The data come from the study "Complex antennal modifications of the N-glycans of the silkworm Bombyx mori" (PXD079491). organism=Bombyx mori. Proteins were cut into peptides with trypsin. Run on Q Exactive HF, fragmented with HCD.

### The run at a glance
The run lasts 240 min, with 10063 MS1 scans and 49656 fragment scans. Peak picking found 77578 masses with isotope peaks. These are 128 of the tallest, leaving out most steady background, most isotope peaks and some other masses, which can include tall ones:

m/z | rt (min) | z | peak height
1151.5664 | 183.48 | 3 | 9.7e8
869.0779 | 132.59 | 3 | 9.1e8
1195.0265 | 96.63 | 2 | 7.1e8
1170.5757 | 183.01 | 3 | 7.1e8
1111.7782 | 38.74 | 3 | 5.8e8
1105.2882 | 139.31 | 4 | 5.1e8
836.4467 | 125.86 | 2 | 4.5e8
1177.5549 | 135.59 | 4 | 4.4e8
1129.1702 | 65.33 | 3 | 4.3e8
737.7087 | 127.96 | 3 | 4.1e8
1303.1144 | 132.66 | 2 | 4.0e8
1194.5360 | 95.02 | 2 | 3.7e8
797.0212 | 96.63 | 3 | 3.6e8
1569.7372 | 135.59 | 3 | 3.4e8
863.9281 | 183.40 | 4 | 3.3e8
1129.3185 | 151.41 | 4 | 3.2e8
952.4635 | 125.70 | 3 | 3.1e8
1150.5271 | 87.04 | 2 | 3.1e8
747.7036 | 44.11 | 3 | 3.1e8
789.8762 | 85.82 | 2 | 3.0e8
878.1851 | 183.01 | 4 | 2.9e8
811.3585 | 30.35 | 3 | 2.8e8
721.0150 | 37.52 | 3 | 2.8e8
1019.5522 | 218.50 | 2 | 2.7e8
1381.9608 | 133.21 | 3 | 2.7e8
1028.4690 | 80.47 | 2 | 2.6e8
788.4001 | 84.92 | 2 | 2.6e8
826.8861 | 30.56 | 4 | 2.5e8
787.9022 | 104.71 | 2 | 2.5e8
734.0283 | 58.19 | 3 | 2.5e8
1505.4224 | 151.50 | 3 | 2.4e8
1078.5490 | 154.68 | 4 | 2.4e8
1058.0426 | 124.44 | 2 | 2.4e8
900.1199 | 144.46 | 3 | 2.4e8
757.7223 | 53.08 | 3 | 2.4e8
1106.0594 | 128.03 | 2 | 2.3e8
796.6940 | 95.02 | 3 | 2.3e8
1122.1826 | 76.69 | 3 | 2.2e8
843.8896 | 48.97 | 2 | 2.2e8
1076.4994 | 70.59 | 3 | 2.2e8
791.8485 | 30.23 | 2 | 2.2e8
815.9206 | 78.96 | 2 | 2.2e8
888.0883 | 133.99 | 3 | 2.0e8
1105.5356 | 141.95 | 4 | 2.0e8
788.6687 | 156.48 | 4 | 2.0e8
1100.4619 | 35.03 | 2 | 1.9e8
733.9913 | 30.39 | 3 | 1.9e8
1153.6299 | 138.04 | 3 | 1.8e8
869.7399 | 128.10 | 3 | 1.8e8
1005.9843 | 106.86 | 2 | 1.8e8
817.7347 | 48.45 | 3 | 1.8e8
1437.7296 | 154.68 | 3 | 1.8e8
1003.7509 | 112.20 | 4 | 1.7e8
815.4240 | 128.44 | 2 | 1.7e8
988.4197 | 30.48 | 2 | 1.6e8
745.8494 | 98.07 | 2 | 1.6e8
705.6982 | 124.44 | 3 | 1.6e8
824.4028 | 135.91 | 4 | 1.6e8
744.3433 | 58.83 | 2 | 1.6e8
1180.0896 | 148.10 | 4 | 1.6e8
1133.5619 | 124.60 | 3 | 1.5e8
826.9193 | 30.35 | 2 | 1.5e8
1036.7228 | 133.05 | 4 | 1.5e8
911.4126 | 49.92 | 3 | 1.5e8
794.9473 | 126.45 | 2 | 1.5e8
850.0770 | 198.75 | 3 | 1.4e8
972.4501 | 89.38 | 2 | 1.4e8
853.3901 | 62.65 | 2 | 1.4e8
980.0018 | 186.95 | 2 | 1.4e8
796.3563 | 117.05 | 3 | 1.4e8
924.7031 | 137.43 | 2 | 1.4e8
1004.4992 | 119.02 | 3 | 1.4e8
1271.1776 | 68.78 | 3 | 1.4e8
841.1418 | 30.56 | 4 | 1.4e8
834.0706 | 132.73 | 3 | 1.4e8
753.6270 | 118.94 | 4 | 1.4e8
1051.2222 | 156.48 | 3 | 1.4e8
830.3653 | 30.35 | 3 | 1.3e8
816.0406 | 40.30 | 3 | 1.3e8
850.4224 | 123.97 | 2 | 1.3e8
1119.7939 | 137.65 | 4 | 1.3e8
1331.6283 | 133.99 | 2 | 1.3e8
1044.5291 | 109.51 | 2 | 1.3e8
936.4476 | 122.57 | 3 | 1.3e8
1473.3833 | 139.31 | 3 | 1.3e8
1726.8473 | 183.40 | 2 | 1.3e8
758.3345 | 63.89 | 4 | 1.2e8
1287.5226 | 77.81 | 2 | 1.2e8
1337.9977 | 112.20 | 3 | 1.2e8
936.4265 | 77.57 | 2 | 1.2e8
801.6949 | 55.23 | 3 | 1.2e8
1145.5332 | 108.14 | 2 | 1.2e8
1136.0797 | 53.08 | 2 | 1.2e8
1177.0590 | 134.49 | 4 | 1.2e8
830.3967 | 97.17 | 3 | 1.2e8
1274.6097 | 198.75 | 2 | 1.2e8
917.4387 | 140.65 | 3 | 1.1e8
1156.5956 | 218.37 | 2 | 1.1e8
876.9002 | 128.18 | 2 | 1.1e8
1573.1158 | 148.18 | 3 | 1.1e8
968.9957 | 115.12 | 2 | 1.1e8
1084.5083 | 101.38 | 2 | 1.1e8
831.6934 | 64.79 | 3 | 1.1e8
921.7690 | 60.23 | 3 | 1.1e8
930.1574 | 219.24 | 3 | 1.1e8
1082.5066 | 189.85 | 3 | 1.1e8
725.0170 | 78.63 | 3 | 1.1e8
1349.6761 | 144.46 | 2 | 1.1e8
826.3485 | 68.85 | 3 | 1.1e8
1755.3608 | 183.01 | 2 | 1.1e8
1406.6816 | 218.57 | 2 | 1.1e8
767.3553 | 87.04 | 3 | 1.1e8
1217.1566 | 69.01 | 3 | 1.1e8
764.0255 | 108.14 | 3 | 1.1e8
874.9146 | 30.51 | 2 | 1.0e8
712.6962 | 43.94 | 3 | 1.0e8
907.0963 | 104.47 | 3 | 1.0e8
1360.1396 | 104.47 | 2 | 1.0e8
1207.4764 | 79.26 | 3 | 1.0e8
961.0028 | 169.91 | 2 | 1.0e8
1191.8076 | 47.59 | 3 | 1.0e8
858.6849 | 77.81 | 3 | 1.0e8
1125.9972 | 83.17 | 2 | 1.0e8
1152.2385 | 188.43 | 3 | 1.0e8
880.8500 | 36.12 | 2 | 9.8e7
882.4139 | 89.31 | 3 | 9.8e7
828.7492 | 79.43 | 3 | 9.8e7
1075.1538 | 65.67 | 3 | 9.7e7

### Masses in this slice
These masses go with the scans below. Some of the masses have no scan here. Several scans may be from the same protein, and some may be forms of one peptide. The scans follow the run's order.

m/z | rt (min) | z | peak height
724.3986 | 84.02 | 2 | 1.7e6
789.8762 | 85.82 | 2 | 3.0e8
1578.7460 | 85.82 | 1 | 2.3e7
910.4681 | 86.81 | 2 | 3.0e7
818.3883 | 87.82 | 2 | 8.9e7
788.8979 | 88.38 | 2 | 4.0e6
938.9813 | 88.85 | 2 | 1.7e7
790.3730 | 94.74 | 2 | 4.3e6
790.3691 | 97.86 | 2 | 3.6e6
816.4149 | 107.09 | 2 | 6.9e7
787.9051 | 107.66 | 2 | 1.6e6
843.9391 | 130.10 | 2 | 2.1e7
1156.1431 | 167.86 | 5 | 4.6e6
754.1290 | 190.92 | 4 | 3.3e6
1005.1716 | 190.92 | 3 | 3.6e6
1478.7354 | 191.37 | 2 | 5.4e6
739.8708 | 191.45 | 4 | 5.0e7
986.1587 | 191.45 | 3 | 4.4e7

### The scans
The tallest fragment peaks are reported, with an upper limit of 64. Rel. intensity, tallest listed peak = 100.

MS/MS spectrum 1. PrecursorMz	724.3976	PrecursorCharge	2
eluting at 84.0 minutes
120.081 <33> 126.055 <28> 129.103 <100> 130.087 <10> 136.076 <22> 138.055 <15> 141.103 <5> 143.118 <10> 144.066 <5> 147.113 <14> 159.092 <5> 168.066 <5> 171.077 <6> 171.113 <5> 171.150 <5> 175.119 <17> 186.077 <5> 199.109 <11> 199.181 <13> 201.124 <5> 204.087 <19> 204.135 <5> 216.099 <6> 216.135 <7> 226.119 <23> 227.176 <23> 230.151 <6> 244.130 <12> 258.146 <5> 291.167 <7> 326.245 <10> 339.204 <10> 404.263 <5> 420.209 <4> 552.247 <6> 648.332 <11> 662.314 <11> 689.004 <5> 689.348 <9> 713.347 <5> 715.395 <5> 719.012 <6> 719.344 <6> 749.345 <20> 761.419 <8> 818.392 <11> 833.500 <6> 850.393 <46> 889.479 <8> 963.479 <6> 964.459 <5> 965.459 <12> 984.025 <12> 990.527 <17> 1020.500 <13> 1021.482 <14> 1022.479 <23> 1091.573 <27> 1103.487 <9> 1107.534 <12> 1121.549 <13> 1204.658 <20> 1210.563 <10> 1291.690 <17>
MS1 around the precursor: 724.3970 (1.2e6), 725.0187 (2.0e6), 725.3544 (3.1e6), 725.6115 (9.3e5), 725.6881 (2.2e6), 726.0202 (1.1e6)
Interpretation: [+57.0215]-VSLTTQLEDTKR
How sure: 0.85
Not ruled out: something unlisted, probability 0.15
Protein: Myosin heavy chain, muscle (A0A8R2QYX1)
Explained peaks:
129.103 a_1
1091.573 y_9
226.119 b_2-H2O
1204.658 y_10
1291.690 y_11
175.119 y_1
990.527 y_8
244.130 b_2
648.332 y_5
339.204 b_3-H2O
761.419 y_6
889.479 y_7
216.135 a_2
404.263 y_3
715.395 parent-H2O 2+

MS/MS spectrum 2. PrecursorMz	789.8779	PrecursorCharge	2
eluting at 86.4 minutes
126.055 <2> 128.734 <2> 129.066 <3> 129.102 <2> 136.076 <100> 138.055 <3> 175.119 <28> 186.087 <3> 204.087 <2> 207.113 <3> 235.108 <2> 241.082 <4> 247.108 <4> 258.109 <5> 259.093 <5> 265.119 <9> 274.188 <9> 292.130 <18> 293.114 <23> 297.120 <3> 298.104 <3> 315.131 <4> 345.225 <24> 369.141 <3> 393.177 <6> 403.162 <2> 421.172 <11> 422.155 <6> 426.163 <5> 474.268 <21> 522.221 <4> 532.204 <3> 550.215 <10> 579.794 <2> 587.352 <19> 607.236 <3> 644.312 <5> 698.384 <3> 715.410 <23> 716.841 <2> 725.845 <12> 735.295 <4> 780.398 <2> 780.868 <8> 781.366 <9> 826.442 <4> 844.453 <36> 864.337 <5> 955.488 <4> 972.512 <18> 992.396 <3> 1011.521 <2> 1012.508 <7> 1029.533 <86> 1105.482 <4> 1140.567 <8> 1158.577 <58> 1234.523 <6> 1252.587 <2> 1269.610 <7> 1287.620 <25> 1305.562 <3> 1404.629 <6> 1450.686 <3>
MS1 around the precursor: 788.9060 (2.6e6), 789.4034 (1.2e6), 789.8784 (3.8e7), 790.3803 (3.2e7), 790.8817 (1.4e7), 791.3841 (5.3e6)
Interpretation: GAYEEGQEQLEAVR
How sure: 0.99
Protein: Myosin heavy chain, muscle (A0A8R2QYX1)
Explained peaks:
136.076 Imm-Y
1029.533 y_9
1158.577 y_10
844.453 y_7
175.119 y_1
1287.620 y_11
345.225 y_3
293.114 YE internal
715.410 y_6
474.268 y_4
587.352 y_5
292.130 b_3
972.512 y_8
725.845 y_12 2+
421.172 b_4
550.215 b_5
265.119 YE-CO internal
274.188 y_2
781.366 parent-NH3 2+
780.868 parent-H2O 2+
1140.567 y_10-H2O
1269.610 y_11-H2O
1012.508 y_9-NH3
422.155 YEE internal
1404.629 b_13
1234.523 b_11
393.177 a_4
644.312 y_11 2+
864.337 b_8
258.109 QE internal
259.093 EE internal
241.082 EE-H2O internal
315.131 EGQ internal
826.442 y_7-H2O
1105.482 b_10
955.488 y_8-NH3
735.295 b_7
522.221 a_5
297.120 EGQ-H2O internal
186.087 GQ internal
992.396 b_9
129.066 b_2
607.236 b_6
532.204 b_5-H2O
698.384 y_6-NH3
1450.686 y_12
207.113 AY-CO internal
1305.562 b_12
403.162 b_4-H2O
579.794 y_10 2+
716.841 y_12-H2O 2+
1011.521 y_9-H2O
235.108 AY internal

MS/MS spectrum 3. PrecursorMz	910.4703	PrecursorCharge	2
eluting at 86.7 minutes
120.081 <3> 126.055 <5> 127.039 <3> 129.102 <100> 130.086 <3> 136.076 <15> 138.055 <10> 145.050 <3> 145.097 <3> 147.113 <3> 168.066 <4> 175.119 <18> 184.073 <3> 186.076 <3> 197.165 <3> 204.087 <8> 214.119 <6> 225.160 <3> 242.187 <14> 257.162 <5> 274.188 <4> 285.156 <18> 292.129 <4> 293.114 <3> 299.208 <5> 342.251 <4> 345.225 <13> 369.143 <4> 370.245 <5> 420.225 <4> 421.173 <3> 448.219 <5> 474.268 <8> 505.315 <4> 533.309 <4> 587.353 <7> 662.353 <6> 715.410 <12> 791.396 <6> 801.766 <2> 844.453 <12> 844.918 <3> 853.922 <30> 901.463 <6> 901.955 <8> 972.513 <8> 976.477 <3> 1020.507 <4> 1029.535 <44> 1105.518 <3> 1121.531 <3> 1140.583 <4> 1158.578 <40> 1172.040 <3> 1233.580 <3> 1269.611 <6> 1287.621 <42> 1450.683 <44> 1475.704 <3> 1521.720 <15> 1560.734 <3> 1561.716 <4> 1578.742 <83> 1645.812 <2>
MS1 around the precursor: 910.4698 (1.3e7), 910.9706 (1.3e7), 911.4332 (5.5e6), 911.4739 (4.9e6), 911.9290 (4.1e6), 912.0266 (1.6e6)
Against scan 2, this peptide measures about 241.18 Da heavier. The peaks in common include scan 2's y_5, y_6, y_7, y_8, y_9, y_10, y_11 and y_12. Moved by the same mass: that scan's b_2 to 370.245 (b_4 here), b_3 to 533.309 (b_5 here), b_4 to 662.353 (b_6 here), b_5 to 791.396 (b_7 here), b_7 to 976.477 (b_9 here).
Interpretation: LKGAYEEGQEQLEAVR
How sure: 0.99
Protein: Myosin heavy chain, muscle (A0A8R2QYX1)
Explained peaks:
1578.742 y_14
1450.683 y_12
1029.535 y_9
1287.621 y_11
1158.578 y_10
853.922 y_15 2+
175.119 y_1
136.076 Imm-Y
1521.720 y_13
242.187 b_2
345.225 y_3
715.410 y_6
844.453 y_7
474.268 y_4
901.955 parent-NH3 2+
972.513 y_8
587.353 y_5
791.396 b_7
901.463 parent-H2O 2+
662.353 b_6
1269.611 y_11-H2O
370.245 b_4
257.162 y_2-NH3
299.208 b_3
292.129 GAY internal
533.309 b_5
420.225 KGAY internal
274.188 y_2
1561.716 y_14-NH3
505.315 a_5
342.251 a_4
1560.734 y_14-H2O
293.114 YE internal
421.173 GAYE internal
1105.518 b_10
976.477 b_9
225.160 b_2-NH3
1475.704 b_13
1233.580 b_11
844.918 y_15-H2O 2+
1645.812 b_15

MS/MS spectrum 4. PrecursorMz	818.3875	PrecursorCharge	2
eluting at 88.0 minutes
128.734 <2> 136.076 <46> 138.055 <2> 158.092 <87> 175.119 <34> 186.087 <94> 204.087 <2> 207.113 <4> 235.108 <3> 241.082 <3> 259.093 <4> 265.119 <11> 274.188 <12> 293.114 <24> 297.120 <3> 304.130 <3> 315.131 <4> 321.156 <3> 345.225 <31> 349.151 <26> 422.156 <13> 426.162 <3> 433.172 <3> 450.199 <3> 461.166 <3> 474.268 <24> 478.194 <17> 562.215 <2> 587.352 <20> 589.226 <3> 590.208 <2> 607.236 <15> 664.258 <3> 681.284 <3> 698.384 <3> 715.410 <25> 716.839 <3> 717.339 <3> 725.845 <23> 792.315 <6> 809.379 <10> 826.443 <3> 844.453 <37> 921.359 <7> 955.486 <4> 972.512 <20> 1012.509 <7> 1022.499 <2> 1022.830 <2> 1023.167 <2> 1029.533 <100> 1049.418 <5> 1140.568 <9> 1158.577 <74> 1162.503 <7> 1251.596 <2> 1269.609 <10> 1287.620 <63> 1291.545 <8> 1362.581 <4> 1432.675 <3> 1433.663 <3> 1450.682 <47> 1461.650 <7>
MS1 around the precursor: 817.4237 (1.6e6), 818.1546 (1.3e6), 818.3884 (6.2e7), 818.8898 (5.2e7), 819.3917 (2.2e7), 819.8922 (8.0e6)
Relative to scan 2, the neutral mass is about 57.02 Da heavier. Shared peaks include scan 2's y_6, y_7, y_8, y_9, y_10, y_11, y_12 and y_12 2+. Shifted by that mass: that scan's b_2 to 186.087, b_3 to 349.151, b_4 to 478.194, b_5 to 607.236, b_6 to 664.258.
Interpretation: [+57.0215]-GAYEEGQEQLEAVR
How sure: 0.65
Not ruled out: something unlisted, probability 0.35
Protein: Myosin heavy chain, muscle (A0A8R2QYX1), if the peptide is right
Explained peaks:
1029.533 y_9
186.087 b_2
158.092 a_2
1158.577 y_10
1287.620 y_11
1450.682 y_12
136.076 Imm-Y
844.453 y_7
175.119 y_1
345.225 y_3
349.151 b_3
715.410 y_6
293.114 YE internal
474.268 y_4
725.845 y_12 2+
972.512 y_8
587.352 y_5
478.194 b_4
607.236 b_5
422.156 YEE internal
274.188 y_2
265.119 YE-CO internal
809.379 parent-H2O 2+
1269.609 y_11-H2O
1140.568 y_10-H2O
1291.545 b_11
1012.509 y_9-NH3
1162.503 b_10
921.359 b_8
1461.650 b_13
792.315 b_7
1049.418 b_9
207.113 AY-CO internal
315.131 EGQ internal
955.486 y_8-NH3
259.093 EE internal
1362.581 b_12
717.339 y_12-H2O 2+ iso1
826.443 y_7-H2O
297.120 EGQ-H2O internal
235.108 AY internal
241.082 EE-H2O internal
1433.663 y_12-NH3
450.199 a_4
716.839 y_12-H2O 2+
664.258 b_6
1432.675 y_12-H2O
589.226 b_5-H2O
698.384 y_6-NH3
321.156 a_3

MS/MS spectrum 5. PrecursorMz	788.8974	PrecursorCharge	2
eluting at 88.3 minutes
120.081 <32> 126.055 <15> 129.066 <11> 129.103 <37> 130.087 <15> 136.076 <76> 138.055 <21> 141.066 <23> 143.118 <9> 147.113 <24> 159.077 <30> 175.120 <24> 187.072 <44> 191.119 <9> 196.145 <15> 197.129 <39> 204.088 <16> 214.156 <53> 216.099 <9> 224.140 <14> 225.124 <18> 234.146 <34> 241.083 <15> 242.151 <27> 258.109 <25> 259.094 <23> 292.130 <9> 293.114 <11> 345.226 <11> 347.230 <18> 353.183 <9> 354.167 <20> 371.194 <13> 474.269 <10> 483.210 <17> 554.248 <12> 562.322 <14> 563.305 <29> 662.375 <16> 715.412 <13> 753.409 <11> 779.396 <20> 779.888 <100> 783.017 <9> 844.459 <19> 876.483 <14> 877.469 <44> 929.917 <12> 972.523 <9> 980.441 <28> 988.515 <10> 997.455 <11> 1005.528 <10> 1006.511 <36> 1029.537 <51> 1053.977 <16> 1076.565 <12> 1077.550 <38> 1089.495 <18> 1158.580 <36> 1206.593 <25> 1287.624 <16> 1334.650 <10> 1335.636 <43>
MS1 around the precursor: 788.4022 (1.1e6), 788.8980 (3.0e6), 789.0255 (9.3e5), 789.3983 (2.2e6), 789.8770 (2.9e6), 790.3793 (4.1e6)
Interpretation: QLEEAESQVSQ[+0.9840]LSK
How sure: 0.95
Protein: Myosin heavy chain, muscle (A0A8R2QYX1)
Explained peaks:
779.888 parent-H2O 2+
214.156 a_2
877.469 y_8
1335.636 y_12
1077.550 y_10
129.103 y_1-H2O
1006.511 y_9
234.146 y_2
563.305 y_5
242.151 b_2
1206.593 y_11
147.113 y_1
259.094 EE internal
354.167 b_3-NH3
225.124 b_2-NH3
347.230 y_3
483.210 b_4-NH3
662.375 y_6
241.083 EE-H2O internal
130.087 y_1-NH3
224.140 b_2-H2O
371.194 b_3
554.248 b_5-NH3
997.455 b_9-NH3
216.099 SQ internal
353.183 b_3-H2O

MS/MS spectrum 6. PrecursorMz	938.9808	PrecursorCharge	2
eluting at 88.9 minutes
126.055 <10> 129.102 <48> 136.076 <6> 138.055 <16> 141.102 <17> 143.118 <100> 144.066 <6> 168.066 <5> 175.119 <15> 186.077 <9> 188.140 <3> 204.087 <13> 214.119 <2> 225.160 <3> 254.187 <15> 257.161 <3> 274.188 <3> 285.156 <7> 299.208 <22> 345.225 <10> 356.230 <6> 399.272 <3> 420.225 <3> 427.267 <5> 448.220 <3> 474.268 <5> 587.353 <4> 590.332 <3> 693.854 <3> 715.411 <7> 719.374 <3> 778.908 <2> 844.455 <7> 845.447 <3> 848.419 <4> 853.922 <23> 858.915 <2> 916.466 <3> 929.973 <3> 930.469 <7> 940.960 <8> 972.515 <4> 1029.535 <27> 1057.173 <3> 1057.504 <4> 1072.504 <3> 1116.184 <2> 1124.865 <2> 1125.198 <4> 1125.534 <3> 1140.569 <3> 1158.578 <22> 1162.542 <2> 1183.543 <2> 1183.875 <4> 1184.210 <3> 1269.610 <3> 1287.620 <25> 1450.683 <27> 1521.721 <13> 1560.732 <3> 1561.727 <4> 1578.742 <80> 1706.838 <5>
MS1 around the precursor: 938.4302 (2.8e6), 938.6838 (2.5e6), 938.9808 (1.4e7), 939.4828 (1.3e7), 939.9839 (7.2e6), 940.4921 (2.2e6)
Relative to scan 3, the neutral mass is about 57.02 Da heavier. Shared peaks include scan 3's y_8, y_9, y_10, y_11, y_12, y_13, y_14 and y_15 2+. Moved by the same mass: scan 3's b_2 to 299.208, b_3 to 356.230, b_4 to 427.267, b_5 to 590.332, b_6 to 719.374.
Interpretation: [+57.0215]-LKGAYEEGQEQLEAVR
How sure: 0.85
Not ruled out: something unlisted, probability 0.15
Protein: Myosin heavy chain, muscle (A0A8R2QYX1)
Explained peaks:
143.118 a_1
1578.742 y_14
1029.535 y_9
1450.683 y_12
1287.620 y_11
853.922 y_15 2+
1158.578 y_10
299.208 b_2
175.119 y_1
1521.721 y_13
345.225 y_3
715.411 y_6
844.455 y_7
930.469 parent-NH3 2+
356.230 b_3
136.076 Imm-Y
474.268 y_4
1706.838 y_15
427.267 b_4
587.353 y_5
1561.727 y_14-NH3
972.515 y_8
848.419 b_7
719.374 b_6
1269.610 y_11-H2O
929.973 parent-H2O 2+
420.225 KGAY internal
1560.732 y_14-H2O
399.272 a_4
590.332 b_5
274.188 y_2
257.161 y_2-NH3
1140.569 y_10-H2O
1162.542 b_10

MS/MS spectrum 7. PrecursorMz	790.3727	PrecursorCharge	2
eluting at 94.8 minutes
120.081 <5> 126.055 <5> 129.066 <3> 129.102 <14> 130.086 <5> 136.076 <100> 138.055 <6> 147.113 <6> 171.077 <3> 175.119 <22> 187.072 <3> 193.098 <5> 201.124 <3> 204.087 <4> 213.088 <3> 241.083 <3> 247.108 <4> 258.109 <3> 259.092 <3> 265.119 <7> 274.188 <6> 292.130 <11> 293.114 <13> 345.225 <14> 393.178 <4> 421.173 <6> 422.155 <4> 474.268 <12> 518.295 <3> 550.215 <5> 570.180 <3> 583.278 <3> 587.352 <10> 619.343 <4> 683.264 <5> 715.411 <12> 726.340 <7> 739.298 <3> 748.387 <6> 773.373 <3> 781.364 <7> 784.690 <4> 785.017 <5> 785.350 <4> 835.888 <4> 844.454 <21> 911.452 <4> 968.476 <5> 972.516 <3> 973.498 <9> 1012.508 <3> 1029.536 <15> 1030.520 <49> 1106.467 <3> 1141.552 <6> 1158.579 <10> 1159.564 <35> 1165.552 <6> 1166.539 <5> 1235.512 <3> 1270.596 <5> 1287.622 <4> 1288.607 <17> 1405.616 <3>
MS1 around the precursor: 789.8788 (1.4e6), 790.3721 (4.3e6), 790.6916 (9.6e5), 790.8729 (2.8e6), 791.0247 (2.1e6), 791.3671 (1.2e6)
Relative to scan 2, this peptide measures about 0.99 Da heavier. Recurring here: that scan's b_5, y_1, y_2, y_3, y_4, y_5, y_6 and y_7. Moved by the same mass: that scan's b_10 to 1106.467, b_11 to 1235.512, b_13 to 1405.616, y_8 to 973.498, y_9 to 1030.520.
Interpretation: GAYEEGQ[+0.9840]EQLEAVR
How sure: 0.99
Protein: Myosin heavy chain, muscle (A0A8R2QYX1)
Explained peaks:
136.076 Imm-Y
1030.520 y_9
1159.564 y_10
175.119 y_1
844.454 y_7
1288.607 y_11
345.225 y_3
293.114 YE internal
715.411 y_6
474.268 y_4
292.130 b_3
587.352 y_5
973.498 y_8
265.119 YE-CO internal
726.340 y_12 2+
781.364 parent-H2O 2+
1141.552 y_10-H2O
421.173 b_4
274.188 y_2
550.215 b_5
1270.596 y_11-H2O
393.178 a_4
422.155 YEE internal
1012.508 y_9-H2O
1235.512 b_11
1405.616 b_13
1106.467 b_10
129.066 b_2
187.072 EG internal
258.109 EQ internal
259.092 EE internal
241.083 EE-H2O internal

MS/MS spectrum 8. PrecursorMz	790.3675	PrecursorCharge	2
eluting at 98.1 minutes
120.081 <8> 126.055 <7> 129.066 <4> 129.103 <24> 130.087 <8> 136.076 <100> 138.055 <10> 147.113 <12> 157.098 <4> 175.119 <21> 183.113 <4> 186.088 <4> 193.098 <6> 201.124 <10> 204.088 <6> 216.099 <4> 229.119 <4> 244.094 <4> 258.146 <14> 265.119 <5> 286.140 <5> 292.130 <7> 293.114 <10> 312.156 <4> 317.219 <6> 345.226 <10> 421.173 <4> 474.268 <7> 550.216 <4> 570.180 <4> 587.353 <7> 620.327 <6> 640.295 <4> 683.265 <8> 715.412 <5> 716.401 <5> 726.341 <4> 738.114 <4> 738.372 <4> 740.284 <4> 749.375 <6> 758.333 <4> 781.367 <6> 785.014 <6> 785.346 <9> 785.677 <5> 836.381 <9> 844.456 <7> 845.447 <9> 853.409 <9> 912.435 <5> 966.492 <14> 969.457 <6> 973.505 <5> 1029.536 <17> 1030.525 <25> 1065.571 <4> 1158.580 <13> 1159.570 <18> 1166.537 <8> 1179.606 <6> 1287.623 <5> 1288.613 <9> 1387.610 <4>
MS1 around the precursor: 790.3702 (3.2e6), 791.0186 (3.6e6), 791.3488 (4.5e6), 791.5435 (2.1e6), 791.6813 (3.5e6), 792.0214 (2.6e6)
The same precursor as scan 7, but 3 min later. Shared peaks include that scan's y_5, y_6, y_7, y_8, y_9, y_10, y_11 and y_12 2+.
Interpretation: GAYEEGQ[+0.9840]EQLEAVR
How sure: 0.80
Not ruled out: GAYEEGQEQ[+0.9840]LEAVR, probability 0.15
The peaks do not settle the modification site.
Protein: Myosin heavy chain, muscle (A0A8R2QYX1)
Explained peaks (best match):
136.076 Imm-Y
1030.525 y_9
175.119 y_1
1159.570 y_10
293.114 YE internal
345.226 y_3
1288.613 y_11
292.130 b_3
844.456 y_7
474.268 y_4
587.353 y_5
781.367 parent-H2O 2+
715.412 y_6
265.119 YE-CO internal
973.505 y_8
1387.610 b_13-H2O
726.341 y_12 2+
421.173 b_4
550.216 b_5
129.066 b_2

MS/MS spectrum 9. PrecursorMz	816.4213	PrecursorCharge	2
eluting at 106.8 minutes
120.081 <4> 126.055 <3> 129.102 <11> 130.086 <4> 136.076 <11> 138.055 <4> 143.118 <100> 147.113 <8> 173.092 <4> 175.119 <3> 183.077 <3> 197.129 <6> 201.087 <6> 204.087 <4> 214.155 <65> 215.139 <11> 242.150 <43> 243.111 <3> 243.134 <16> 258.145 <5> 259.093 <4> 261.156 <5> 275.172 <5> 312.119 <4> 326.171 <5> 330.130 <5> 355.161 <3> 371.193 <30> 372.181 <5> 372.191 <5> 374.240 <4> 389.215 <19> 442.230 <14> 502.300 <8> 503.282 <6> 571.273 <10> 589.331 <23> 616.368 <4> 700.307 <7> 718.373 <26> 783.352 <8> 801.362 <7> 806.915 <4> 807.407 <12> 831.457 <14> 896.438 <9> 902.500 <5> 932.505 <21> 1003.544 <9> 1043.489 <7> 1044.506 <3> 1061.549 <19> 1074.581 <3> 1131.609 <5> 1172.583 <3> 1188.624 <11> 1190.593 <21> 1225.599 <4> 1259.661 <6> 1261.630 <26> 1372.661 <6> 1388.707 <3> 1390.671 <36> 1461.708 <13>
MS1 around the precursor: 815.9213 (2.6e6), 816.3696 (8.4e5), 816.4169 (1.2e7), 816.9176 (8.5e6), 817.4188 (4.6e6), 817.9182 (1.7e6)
Interpretation: [+57.0215]-LAEAEETIESLNQK
How sure: 0.70
Not ruled out: something unlisted, probability 0.30
Protein: Myosin heavy chain, muscle (A0A8R2QYX1), if the peptide is right
Explained peaks:
143.118 a_1
214.155 a_2
242.150 b_2
1390.671 y_12
371.193 b_3
1261.630 y_11
718.373 y_6
589.331 y_5
1190.593 y_10
932.505 y_8
389.215 y_3
1061.549 y_9
243.134 IE internal
831.457 y_7
442.230 b_4
1461.708 y_13
807.407 parent-H2O 2+
215.139 TI internal
129.102 y_1-H2O
571.273 b_5
896.438 b_8-H2O
783.352 b_7-H2O
147.113 y_1
502.300 y_4
1043.489 b_9
801.362 b_7
1372.661 y_12-H2O
201.087 AE internal
197.129 TI-H2O internal
330.130 EAE internal
258.145 y_2-NH3
275.172 y_2
372.191 y_3-NH3
1225.599 b_11-H2O
259.093 EE internal
130.086 y_1-NH3
312.119 EAE-H2O internal
173.092 AE-CO internal
1172.583 y_10-H2O
183.077 AE-H2O internal
243.111 NQ internal

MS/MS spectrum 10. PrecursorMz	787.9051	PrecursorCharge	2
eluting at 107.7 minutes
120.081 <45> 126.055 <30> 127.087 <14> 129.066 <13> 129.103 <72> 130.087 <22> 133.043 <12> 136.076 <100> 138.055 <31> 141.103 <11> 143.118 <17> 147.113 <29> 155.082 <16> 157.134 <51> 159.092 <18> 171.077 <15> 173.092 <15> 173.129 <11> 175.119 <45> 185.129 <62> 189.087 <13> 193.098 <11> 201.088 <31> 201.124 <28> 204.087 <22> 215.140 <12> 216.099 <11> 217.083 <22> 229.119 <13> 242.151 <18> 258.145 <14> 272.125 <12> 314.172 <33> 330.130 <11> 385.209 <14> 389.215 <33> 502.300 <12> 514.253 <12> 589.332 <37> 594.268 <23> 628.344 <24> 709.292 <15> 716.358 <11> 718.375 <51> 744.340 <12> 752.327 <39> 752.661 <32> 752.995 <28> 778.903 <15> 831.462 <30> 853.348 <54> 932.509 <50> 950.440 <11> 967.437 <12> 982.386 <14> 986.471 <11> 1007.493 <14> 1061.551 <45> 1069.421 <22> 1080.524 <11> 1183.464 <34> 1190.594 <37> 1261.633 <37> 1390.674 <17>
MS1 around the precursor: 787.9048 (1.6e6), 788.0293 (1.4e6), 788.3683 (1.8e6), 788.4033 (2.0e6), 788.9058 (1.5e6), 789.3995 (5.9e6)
Interpretation: LAEAEETIESLNQK
How sure: 0.99
Protein: Myosin heavy chain, muscle (A0A8R2QYX1)
Explained peaks:
129.103 y_1-H2O
185.129 b_2
157.134 a_2
718.375 y_6
932.509 y_8
1061.551 y_9
589.332 y_5
1261.633 y_11
1190.594 y_10
314.172 b_3
389.215 y_3
831.462 y_7
147.113 y_1
130.087 y_1-NH3
1390.674 y_12
778.903 parent-H2O 2+
258.145 y_2-NH3
385.209 b_4
514.253 b_5
744.340 b_7
502.300 y_4
272.125 AEA internal
330.130 EAE internal
986.471 b_9
Probably co-isolated: TDTGSYTIQLVNSEGSDSATC[+57.0215]R, charge 3, m/z 788.02; its peaks: y_1 175.119, b_2 217.083, y_5 594.268, y_6 709.292, y_8 853.348, b_9 967.437, y_9 982.386, y_10 1069.421, b_10 1080.524, y_11 1183.464

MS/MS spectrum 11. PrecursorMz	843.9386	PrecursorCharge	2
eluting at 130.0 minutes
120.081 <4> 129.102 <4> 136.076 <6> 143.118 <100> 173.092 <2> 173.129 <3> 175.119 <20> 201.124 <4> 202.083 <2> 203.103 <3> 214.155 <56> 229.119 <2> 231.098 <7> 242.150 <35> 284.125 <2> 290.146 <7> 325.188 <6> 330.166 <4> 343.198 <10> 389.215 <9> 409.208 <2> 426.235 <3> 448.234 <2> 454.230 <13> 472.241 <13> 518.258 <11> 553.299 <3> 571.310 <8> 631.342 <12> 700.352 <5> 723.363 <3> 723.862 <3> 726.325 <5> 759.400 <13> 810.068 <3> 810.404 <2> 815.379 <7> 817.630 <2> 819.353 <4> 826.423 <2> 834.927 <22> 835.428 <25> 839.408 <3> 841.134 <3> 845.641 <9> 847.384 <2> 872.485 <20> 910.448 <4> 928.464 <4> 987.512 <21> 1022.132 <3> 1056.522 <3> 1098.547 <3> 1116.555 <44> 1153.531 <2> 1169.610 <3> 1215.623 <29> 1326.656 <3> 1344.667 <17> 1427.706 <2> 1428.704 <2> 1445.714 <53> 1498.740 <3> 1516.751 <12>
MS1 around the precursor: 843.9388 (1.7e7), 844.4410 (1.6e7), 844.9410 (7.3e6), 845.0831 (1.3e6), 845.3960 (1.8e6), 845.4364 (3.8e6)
Interpretation: [+57.0215]-LATEVEDLQLEVDR
How sure: 0.60
Not ruled out: something unlisted, probability 0.40
Protein: Myosin heavy chain, muscle (A0A8R2QYX1), if the peptide is right
Explained peaks:
143.118 a_1
214.155 a_2
1445.714 y_12
1116.555 y_9
242.150 b_2
1215.623 y_10
835.428 parent-H2O 2+ iso1
834.927 parent-H2O 2+
987.512 y_8
175.119 y_1
872.485 y_7
1344.667 y_11
759.400 y_6
472.241 b_4
454.230 b_4-H2O
631.342 y_5
1516.751 y_13
518.258 y_4
343.198 b_3
389.215 y_3
571.310 b_5
815.379 b_7
231.098 TE internal
290.146 y_2
325.188 b_3-H2O
700.352 b_6
928.464 b_8
910.448 b_8-H2O
201.124 EV-CO internal
330.166 TEV internal
1098.547 y_9-H2O
553.299 b_5-H2O
1498.740 y_13-H2O
1326.656 y_11-H2O
1056.522 b_9
1169.610 b_10
723.862 y_12 2+ iso1
723.363 y_12 2+
203.103 TE-CO internal
1428.704 y_12-H2O iso1
229.119 EV internal
1427.706 y_12-H2O
173.092 AT internal

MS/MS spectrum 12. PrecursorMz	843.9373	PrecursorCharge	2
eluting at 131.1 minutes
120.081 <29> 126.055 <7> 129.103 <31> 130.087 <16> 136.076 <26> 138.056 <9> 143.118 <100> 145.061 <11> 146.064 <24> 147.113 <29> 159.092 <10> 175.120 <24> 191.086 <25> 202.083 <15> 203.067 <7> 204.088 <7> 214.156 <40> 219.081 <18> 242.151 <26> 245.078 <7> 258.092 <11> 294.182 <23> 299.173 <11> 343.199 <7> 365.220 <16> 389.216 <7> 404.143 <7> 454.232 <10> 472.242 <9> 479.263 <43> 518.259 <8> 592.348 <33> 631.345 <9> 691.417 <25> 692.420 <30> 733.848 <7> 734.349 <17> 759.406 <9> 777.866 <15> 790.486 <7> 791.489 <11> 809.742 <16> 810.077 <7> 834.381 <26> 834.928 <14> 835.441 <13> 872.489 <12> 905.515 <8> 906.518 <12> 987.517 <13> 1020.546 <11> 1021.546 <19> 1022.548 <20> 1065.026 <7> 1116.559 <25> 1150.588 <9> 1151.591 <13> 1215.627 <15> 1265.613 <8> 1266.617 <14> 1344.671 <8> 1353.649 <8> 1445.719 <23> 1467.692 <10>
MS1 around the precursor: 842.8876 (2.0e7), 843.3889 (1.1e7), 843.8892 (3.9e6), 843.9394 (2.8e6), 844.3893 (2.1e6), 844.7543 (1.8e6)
Interpretation: [+57.0215]-LATEVEDLQLEVDR
How sure: 0.70
Not ruled out: something unlisted, probability 0.30
Protein: Myosin heavy chain, muscle (A0A8R2QYX1), if the peptide is right
Explained peaks:
143.118 a_1
214.156 a_2
242.151 b_2
1116.559 y_9
175.120 y_1
1445.719 y_12
1215.627 y_10
834.928 parent-H2O 2+
987.517 y_8
1151.591 b_10-H2O
872.489 y_7
454.232 b_4-H2O
759.406 y_6
472.242 b_4
631.345 y_5
518.259 y_4
1344.671 y_11
343.199 b_3
389.216 y_3

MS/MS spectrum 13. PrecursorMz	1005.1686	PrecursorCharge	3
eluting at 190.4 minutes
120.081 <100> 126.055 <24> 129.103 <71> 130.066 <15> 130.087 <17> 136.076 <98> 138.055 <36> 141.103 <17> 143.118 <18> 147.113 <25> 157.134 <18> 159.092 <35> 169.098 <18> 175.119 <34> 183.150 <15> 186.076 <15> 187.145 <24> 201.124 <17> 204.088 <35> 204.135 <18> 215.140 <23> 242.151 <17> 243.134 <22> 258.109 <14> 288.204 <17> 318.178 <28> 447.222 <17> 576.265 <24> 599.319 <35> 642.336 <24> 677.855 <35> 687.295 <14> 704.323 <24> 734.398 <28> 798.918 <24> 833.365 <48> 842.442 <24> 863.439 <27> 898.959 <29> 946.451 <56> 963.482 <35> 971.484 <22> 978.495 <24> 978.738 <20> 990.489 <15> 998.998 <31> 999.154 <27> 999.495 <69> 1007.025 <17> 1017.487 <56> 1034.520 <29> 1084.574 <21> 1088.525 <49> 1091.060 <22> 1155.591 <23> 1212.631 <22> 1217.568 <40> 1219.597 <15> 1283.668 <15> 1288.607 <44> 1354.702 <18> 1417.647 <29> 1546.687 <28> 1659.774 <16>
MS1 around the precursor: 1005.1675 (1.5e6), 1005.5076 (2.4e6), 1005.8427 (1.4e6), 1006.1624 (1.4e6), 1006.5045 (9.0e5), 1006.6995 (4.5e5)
Interpretation: RLEAEKDELQAALEEAEAALEQEE[+57.0215]NK
How sure: 0.40
Not ruled out: RLEAEKDELQAALEEAEAALEQEENK[+57.0215], probability 0.05; something unlisted, probability 0.55
The peaks do not settle the modification site.
Protein: Myosin heavy chain, muscle (A0A8R2QYX1), if the peptide is right
Explained peaks (best match):
129.103 y_1-H2O
999.495 parent-NH3 3+
1017.487 y_8
946.451 y_7
1088.525 y_9
833.365 y_6
1288.607 y_11
1217.568 y_10
963.482 b_17 2+
599.319 b_5
677.855 b_12 2+
998.998 b_18 2+
898.959 b_16 2+
1034.520 b_19 2+
1417.647 y_12
734.398 b_13 2+
1546.687 y_13
863.439 b_15 2+
999.154 parent-H2O 3+
147.113 y_1
798.918 b_14 2+
576.265 y_4
642.336 b_11 2+
704.323 y_5
842.442 b_7
215.140 LE-CO internal
1155.591 b_21 2+
1091.060 b_20 2+
971.484 b_8
1212.631 b_10
243.134 LE internal
1084.574 b_9
1354.702 b_12
242.151 LQ internal
130.087 y_1-NH3
447.222 y_3
1659.774 y_14
1283.668 b_11
990.489 b_18-NH3 2+
258.109 EQ internal
687.295 y_5-NH3

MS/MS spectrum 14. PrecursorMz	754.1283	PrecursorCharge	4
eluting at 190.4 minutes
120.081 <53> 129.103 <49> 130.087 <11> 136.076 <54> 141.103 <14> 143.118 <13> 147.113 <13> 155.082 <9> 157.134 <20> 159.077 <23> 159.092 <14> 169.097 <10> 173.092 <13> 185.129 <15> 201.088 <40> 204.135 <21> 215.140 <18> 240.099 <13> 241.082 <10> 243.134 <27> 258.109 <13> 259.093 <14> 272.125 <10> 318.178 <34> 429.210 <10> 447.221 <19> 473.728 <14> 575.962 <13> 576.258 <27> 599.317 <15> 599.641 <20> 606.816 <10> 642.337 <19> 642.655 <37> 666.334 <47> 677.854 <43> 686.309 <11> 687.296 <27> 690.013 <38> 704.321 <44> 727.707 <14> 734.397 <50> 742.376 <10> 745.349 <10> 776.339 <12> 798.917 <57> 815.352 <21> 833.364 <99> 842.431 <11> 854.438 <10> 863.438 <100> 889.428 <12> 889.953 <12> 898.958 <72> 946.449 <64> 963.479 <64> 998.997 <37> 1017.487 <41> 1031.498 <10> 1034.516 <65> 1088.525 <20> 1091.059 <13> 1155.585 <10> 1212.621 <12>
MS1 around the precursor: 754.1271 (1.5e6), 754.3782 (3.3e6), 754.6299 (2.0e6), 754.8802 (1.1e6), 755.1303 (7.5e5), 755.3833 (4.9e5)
Interpretation: RLEAEKDELQAALEEAEAALEQEE[+57.0215]NK
How sure: 0.45
Not ruled out: RLEAEKDELQAALEEAEAALEQEENK[+57.0215], probability 0.05; something unlisted, probability 0.50
The peaks do not settle the modification site.
Protein: Myosin heavy chain, muscle (A0A8R2QYX1), if the peptide is right
Explained peaks (best match):
863.438 b_15 2+
833.364 y_6
898.958 b_16 2+
1034.516 b_19 2+
946.449 y_7
963.479 b_17 2+
798.917 b_14 2+
734.397 b_13 2+
129.103 y_1-H2O
666.334 b_18 3+
704.321 y_5
677.854 b_12 2+
1017.487 y_8
201.088 EA internal
690.013 b_19 3+
642.655 b_17 3+
998.997 b_18 2+
576.258 y_4
243.134 LE internal
687.296 y_5-NH3
815.352 y_6-H2O
1088.525 y_9
157.134 AL-CO internal
599.641 b_16 3+
447.221 y_3
642.337 b_11 2+
215.140 LE-CO internal
185.129 AL internal
599.317 b_5
473.728 y_7 2+
259.093 EE internal
727.707 b_20 3+
240.099 EQ-H2O internal
258.109 EQ internal
147.113 y_1
575.962 b_15 3+
1091.059 b_20 2+
173.092 EA-CO internal
889.953 b_16-H2O 2+
1212.621 b_10
842.431 b_7
686.309 y_5-H2O
130.087 y_1-NH3
429.210 y_3-H2O
606.816 b_10 2+
1155.585 b_21 2+
272.125 AEA internal
854.438 b_15-H2O 2+
241.082 EE-H2O internal

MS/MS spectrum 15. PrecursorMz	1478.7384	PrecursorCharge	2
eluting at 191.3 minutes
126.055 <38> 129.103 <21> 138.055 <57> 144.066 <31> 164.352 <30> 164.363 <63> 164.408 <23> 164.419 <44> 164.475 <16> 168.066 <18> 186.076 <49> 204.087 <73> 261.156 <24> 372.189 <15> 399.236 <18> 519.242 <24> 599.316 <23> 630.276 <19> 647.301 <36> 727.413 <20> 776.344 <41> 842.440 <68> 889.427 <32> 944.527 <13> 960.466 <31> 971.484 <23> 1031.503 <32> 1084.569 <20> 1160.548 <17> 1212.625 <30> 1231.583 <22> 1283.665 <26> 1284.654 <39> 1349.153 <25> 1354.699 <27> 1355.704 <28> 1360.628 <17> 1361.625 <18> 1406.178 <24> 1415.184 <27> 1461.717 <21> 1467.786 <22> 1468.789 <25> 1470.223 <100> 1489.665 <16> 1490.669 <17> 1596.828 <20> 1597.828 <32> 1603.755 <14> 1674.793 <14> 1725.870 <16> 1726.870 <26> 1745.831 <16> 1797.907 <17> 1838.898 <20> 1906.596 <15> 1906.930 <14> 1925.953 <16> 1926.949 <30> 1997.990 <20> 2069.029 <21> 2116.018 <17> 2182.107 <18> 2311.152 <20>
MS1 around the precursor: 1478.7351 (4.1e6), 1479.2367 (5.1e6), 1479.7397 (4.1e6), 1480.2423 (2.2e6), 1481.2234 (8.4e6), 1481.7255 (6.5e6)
Interpretation: RLEAEKDELQAALEEAEAALEQEENK
How sure: 0.99
Protein: Myosin heavy chain, muscle (A0A8R2QYX1)
Explained peaks:
1470.223 parent-NH3 2+
842.440 b_7
776.344 y_6
647.301 y_5
889.427 y_7
1031.503 y_9
1597.828 b_14 iso1
960.466 y_8
1212.625 b_10
1926.949 b_17 iso1
1355.704 b_12 iso1
1354.699 b_12
1726.870 b_15 iso1
1283.665 b_11
1468.789 b_13 iso1
519.242 y_4
261.156 y_2
971.484 b_8
599.316 b_5
1231.583 y_11
1467.786 b_13
129.103 y_1-H2O
727.413 b_6
1084.569 b_9
1596.828 b_14
630.276 y_5-NH3
1361.625 y_12 iso1
399.236 b_3
1360.628 y_12
1160.548 y_10
1490.669 y_13 iso1
1725.870 b_15
1489.665 y_13
1925.953 b_17
372.189 y_3-H2O

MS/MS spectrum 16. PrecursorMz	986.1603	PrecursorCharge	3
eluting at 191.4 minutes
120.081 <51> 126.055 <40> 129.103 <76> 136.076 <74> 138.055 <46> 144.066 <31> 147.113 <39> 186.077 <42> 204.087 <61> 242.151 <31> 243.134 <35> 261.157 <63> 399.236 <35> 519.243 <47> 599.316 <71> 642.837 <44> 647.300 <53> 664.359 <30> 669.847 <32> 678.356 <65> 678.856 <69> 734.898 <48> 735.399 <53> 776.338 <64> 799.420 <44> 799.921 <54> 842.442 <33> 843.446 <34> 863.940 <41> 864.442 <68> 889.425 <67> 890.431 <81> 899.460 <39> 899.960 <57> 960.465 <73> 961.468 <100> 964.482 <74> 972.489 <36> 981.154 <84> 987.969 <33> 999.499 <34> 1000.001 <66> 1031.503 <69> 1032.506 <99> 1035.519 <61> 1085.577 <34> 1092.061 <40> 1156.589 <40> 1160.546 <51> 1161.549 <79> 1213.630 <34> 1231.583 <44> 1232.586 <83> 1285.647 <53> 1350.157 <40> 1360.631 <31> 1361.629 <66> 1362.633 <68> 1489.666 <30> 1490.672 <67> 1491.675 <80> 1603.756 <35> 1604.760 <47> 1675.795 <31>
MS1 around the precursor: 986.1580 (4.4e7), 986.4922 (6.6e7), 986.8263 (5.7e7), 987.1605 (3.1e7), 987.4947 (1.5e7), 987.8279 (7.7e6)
The same neutral mass as scan 15, in a different charge state and at about the same time. Shared peaks include scan 15's y_6, y_7, y_8, y_9, y_10, y_11, y_12 and y_13.
Interpretation: RLEAEKDELQAALEEAEAALEQEENK
How sure: 0.99
Protein: Myosin heavy chain, muscle (A0A8R2QYX1)
Explained peaks:
129.103 y_1-H2O
960.465 y_8
599.316 b_5
1031.503 y_9
889.425 y_7
776.338 y_6
261.157 y_2
647.300 y_5
1160.546 y_10
519.243 y_4
1231.583 y_11
147.113 y_1
399.236 b_3
843.446 b_7 iso1
842.442 b_7
1360.631 y_12
1489.666 y_13

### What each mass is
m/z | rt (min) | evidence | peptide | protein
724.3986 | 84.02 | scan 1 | [+57.0215]-VSLTTQLEDTKR | Myosin heavy chain, muscle (A0A8R2QYX1)
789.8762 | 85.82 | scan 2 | GAYEEGQEQLEAVR | Myosin heavy chain, muscle (A0A8R2QYX1)
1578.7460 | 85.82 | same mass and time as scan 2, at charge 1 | GAYEEGQEQLEAVR | Myosin heavy chain, muscle (A0A8R2QYX1)
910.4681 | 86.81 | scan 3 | LKGAYEEGQEQLEAVR | Myosin heavy chain, muscle (A0A8R2QYX1)
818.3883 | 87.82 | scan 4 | [+57.0215]-GAYEEGQEQLEAVR (uncertain) | Myosin heavy chain, muscle (A0A8R2QYX1), if the peptide is right
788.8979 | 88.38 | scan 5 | QLEEAESQVSQ[+0.9840]LSK | Myosin heavy chain, muscle (A0A8R2QYX1)
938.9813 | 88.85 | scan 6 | [+57.0215]-LKGAYEEGQEQLEAVR | Myosin heavy chain, muscle (A0A8R2QYX1)
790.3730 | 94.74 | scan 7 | GAYEEGQ[+0.9840]EQLEAVR | Myosin heavy chain, muscle (A0A8R2QYX1)
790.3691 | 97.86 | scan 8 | GAYEEGQ[+0.9840]EQLEAVR (site uncertain) | Myosin heavy chain, muscle (A0A8R2QYX1)
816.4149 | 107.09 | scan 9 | [+57.0215]-LAEAEETIESLNQK (uncertain) | Myosin heavy chain, muscle (A0A8R2QYX1), if the peptide is right
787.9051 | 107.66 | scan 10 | LAEAEETIESLNQK | Myosin heavy chain, muscle (A0A8R2QYX1)
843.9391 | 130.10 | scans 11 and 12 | [+57.0215]-LATEVEDLQLEVDR (uncertain) | Myosin heavy chain, muscle (A0A8R2QYX1), if the peptide is right
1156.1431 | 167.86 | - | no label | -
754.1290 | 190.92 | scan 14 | RLEAEKDELQAALEEAEAALEQEE[+57.0215]NK (only a guess) | Myosin heavy chain, muscle (A0A8R2QYX1), if the peptide is right
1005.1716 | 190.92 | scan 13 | RLEAEKDELQAALEEAEAALEQEE[+57.0215]NK (only a guess) | Myosin heavy chain, muscle (A0A8R2QYX1), if the peptide is right
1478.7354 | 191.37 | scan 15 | RLEAEKDELQAALEEAEAALEQEENK | Myosin heavy chain, muscle (A0A8R2QYX1)
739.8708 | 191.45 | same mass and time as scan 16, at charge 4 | RLEAEKDELQAALEEAEAALEQEENK | Myosin heavy chain, muscle (A0A8R2QYX1)
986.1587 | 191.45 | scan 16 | RLEAEKDELQAALEEAEAALEQEENK | Myosin heavy chain, muscle (A0A8R2QYX1)

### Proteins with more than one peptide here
- Scans 1, 2, 3, 5, 6, 7, 8, 10, 15 and 16: 6 peptides of Myosin heavy chain, muscle (A0A8R2QYX1). These scans cover residues 1295-1308, 1311-1322, 1402-1415, 1489-1504 and 1537-1562 of its 1967 residues. Scans 4, 9, 11, 12, 13 and 14 may belong here too.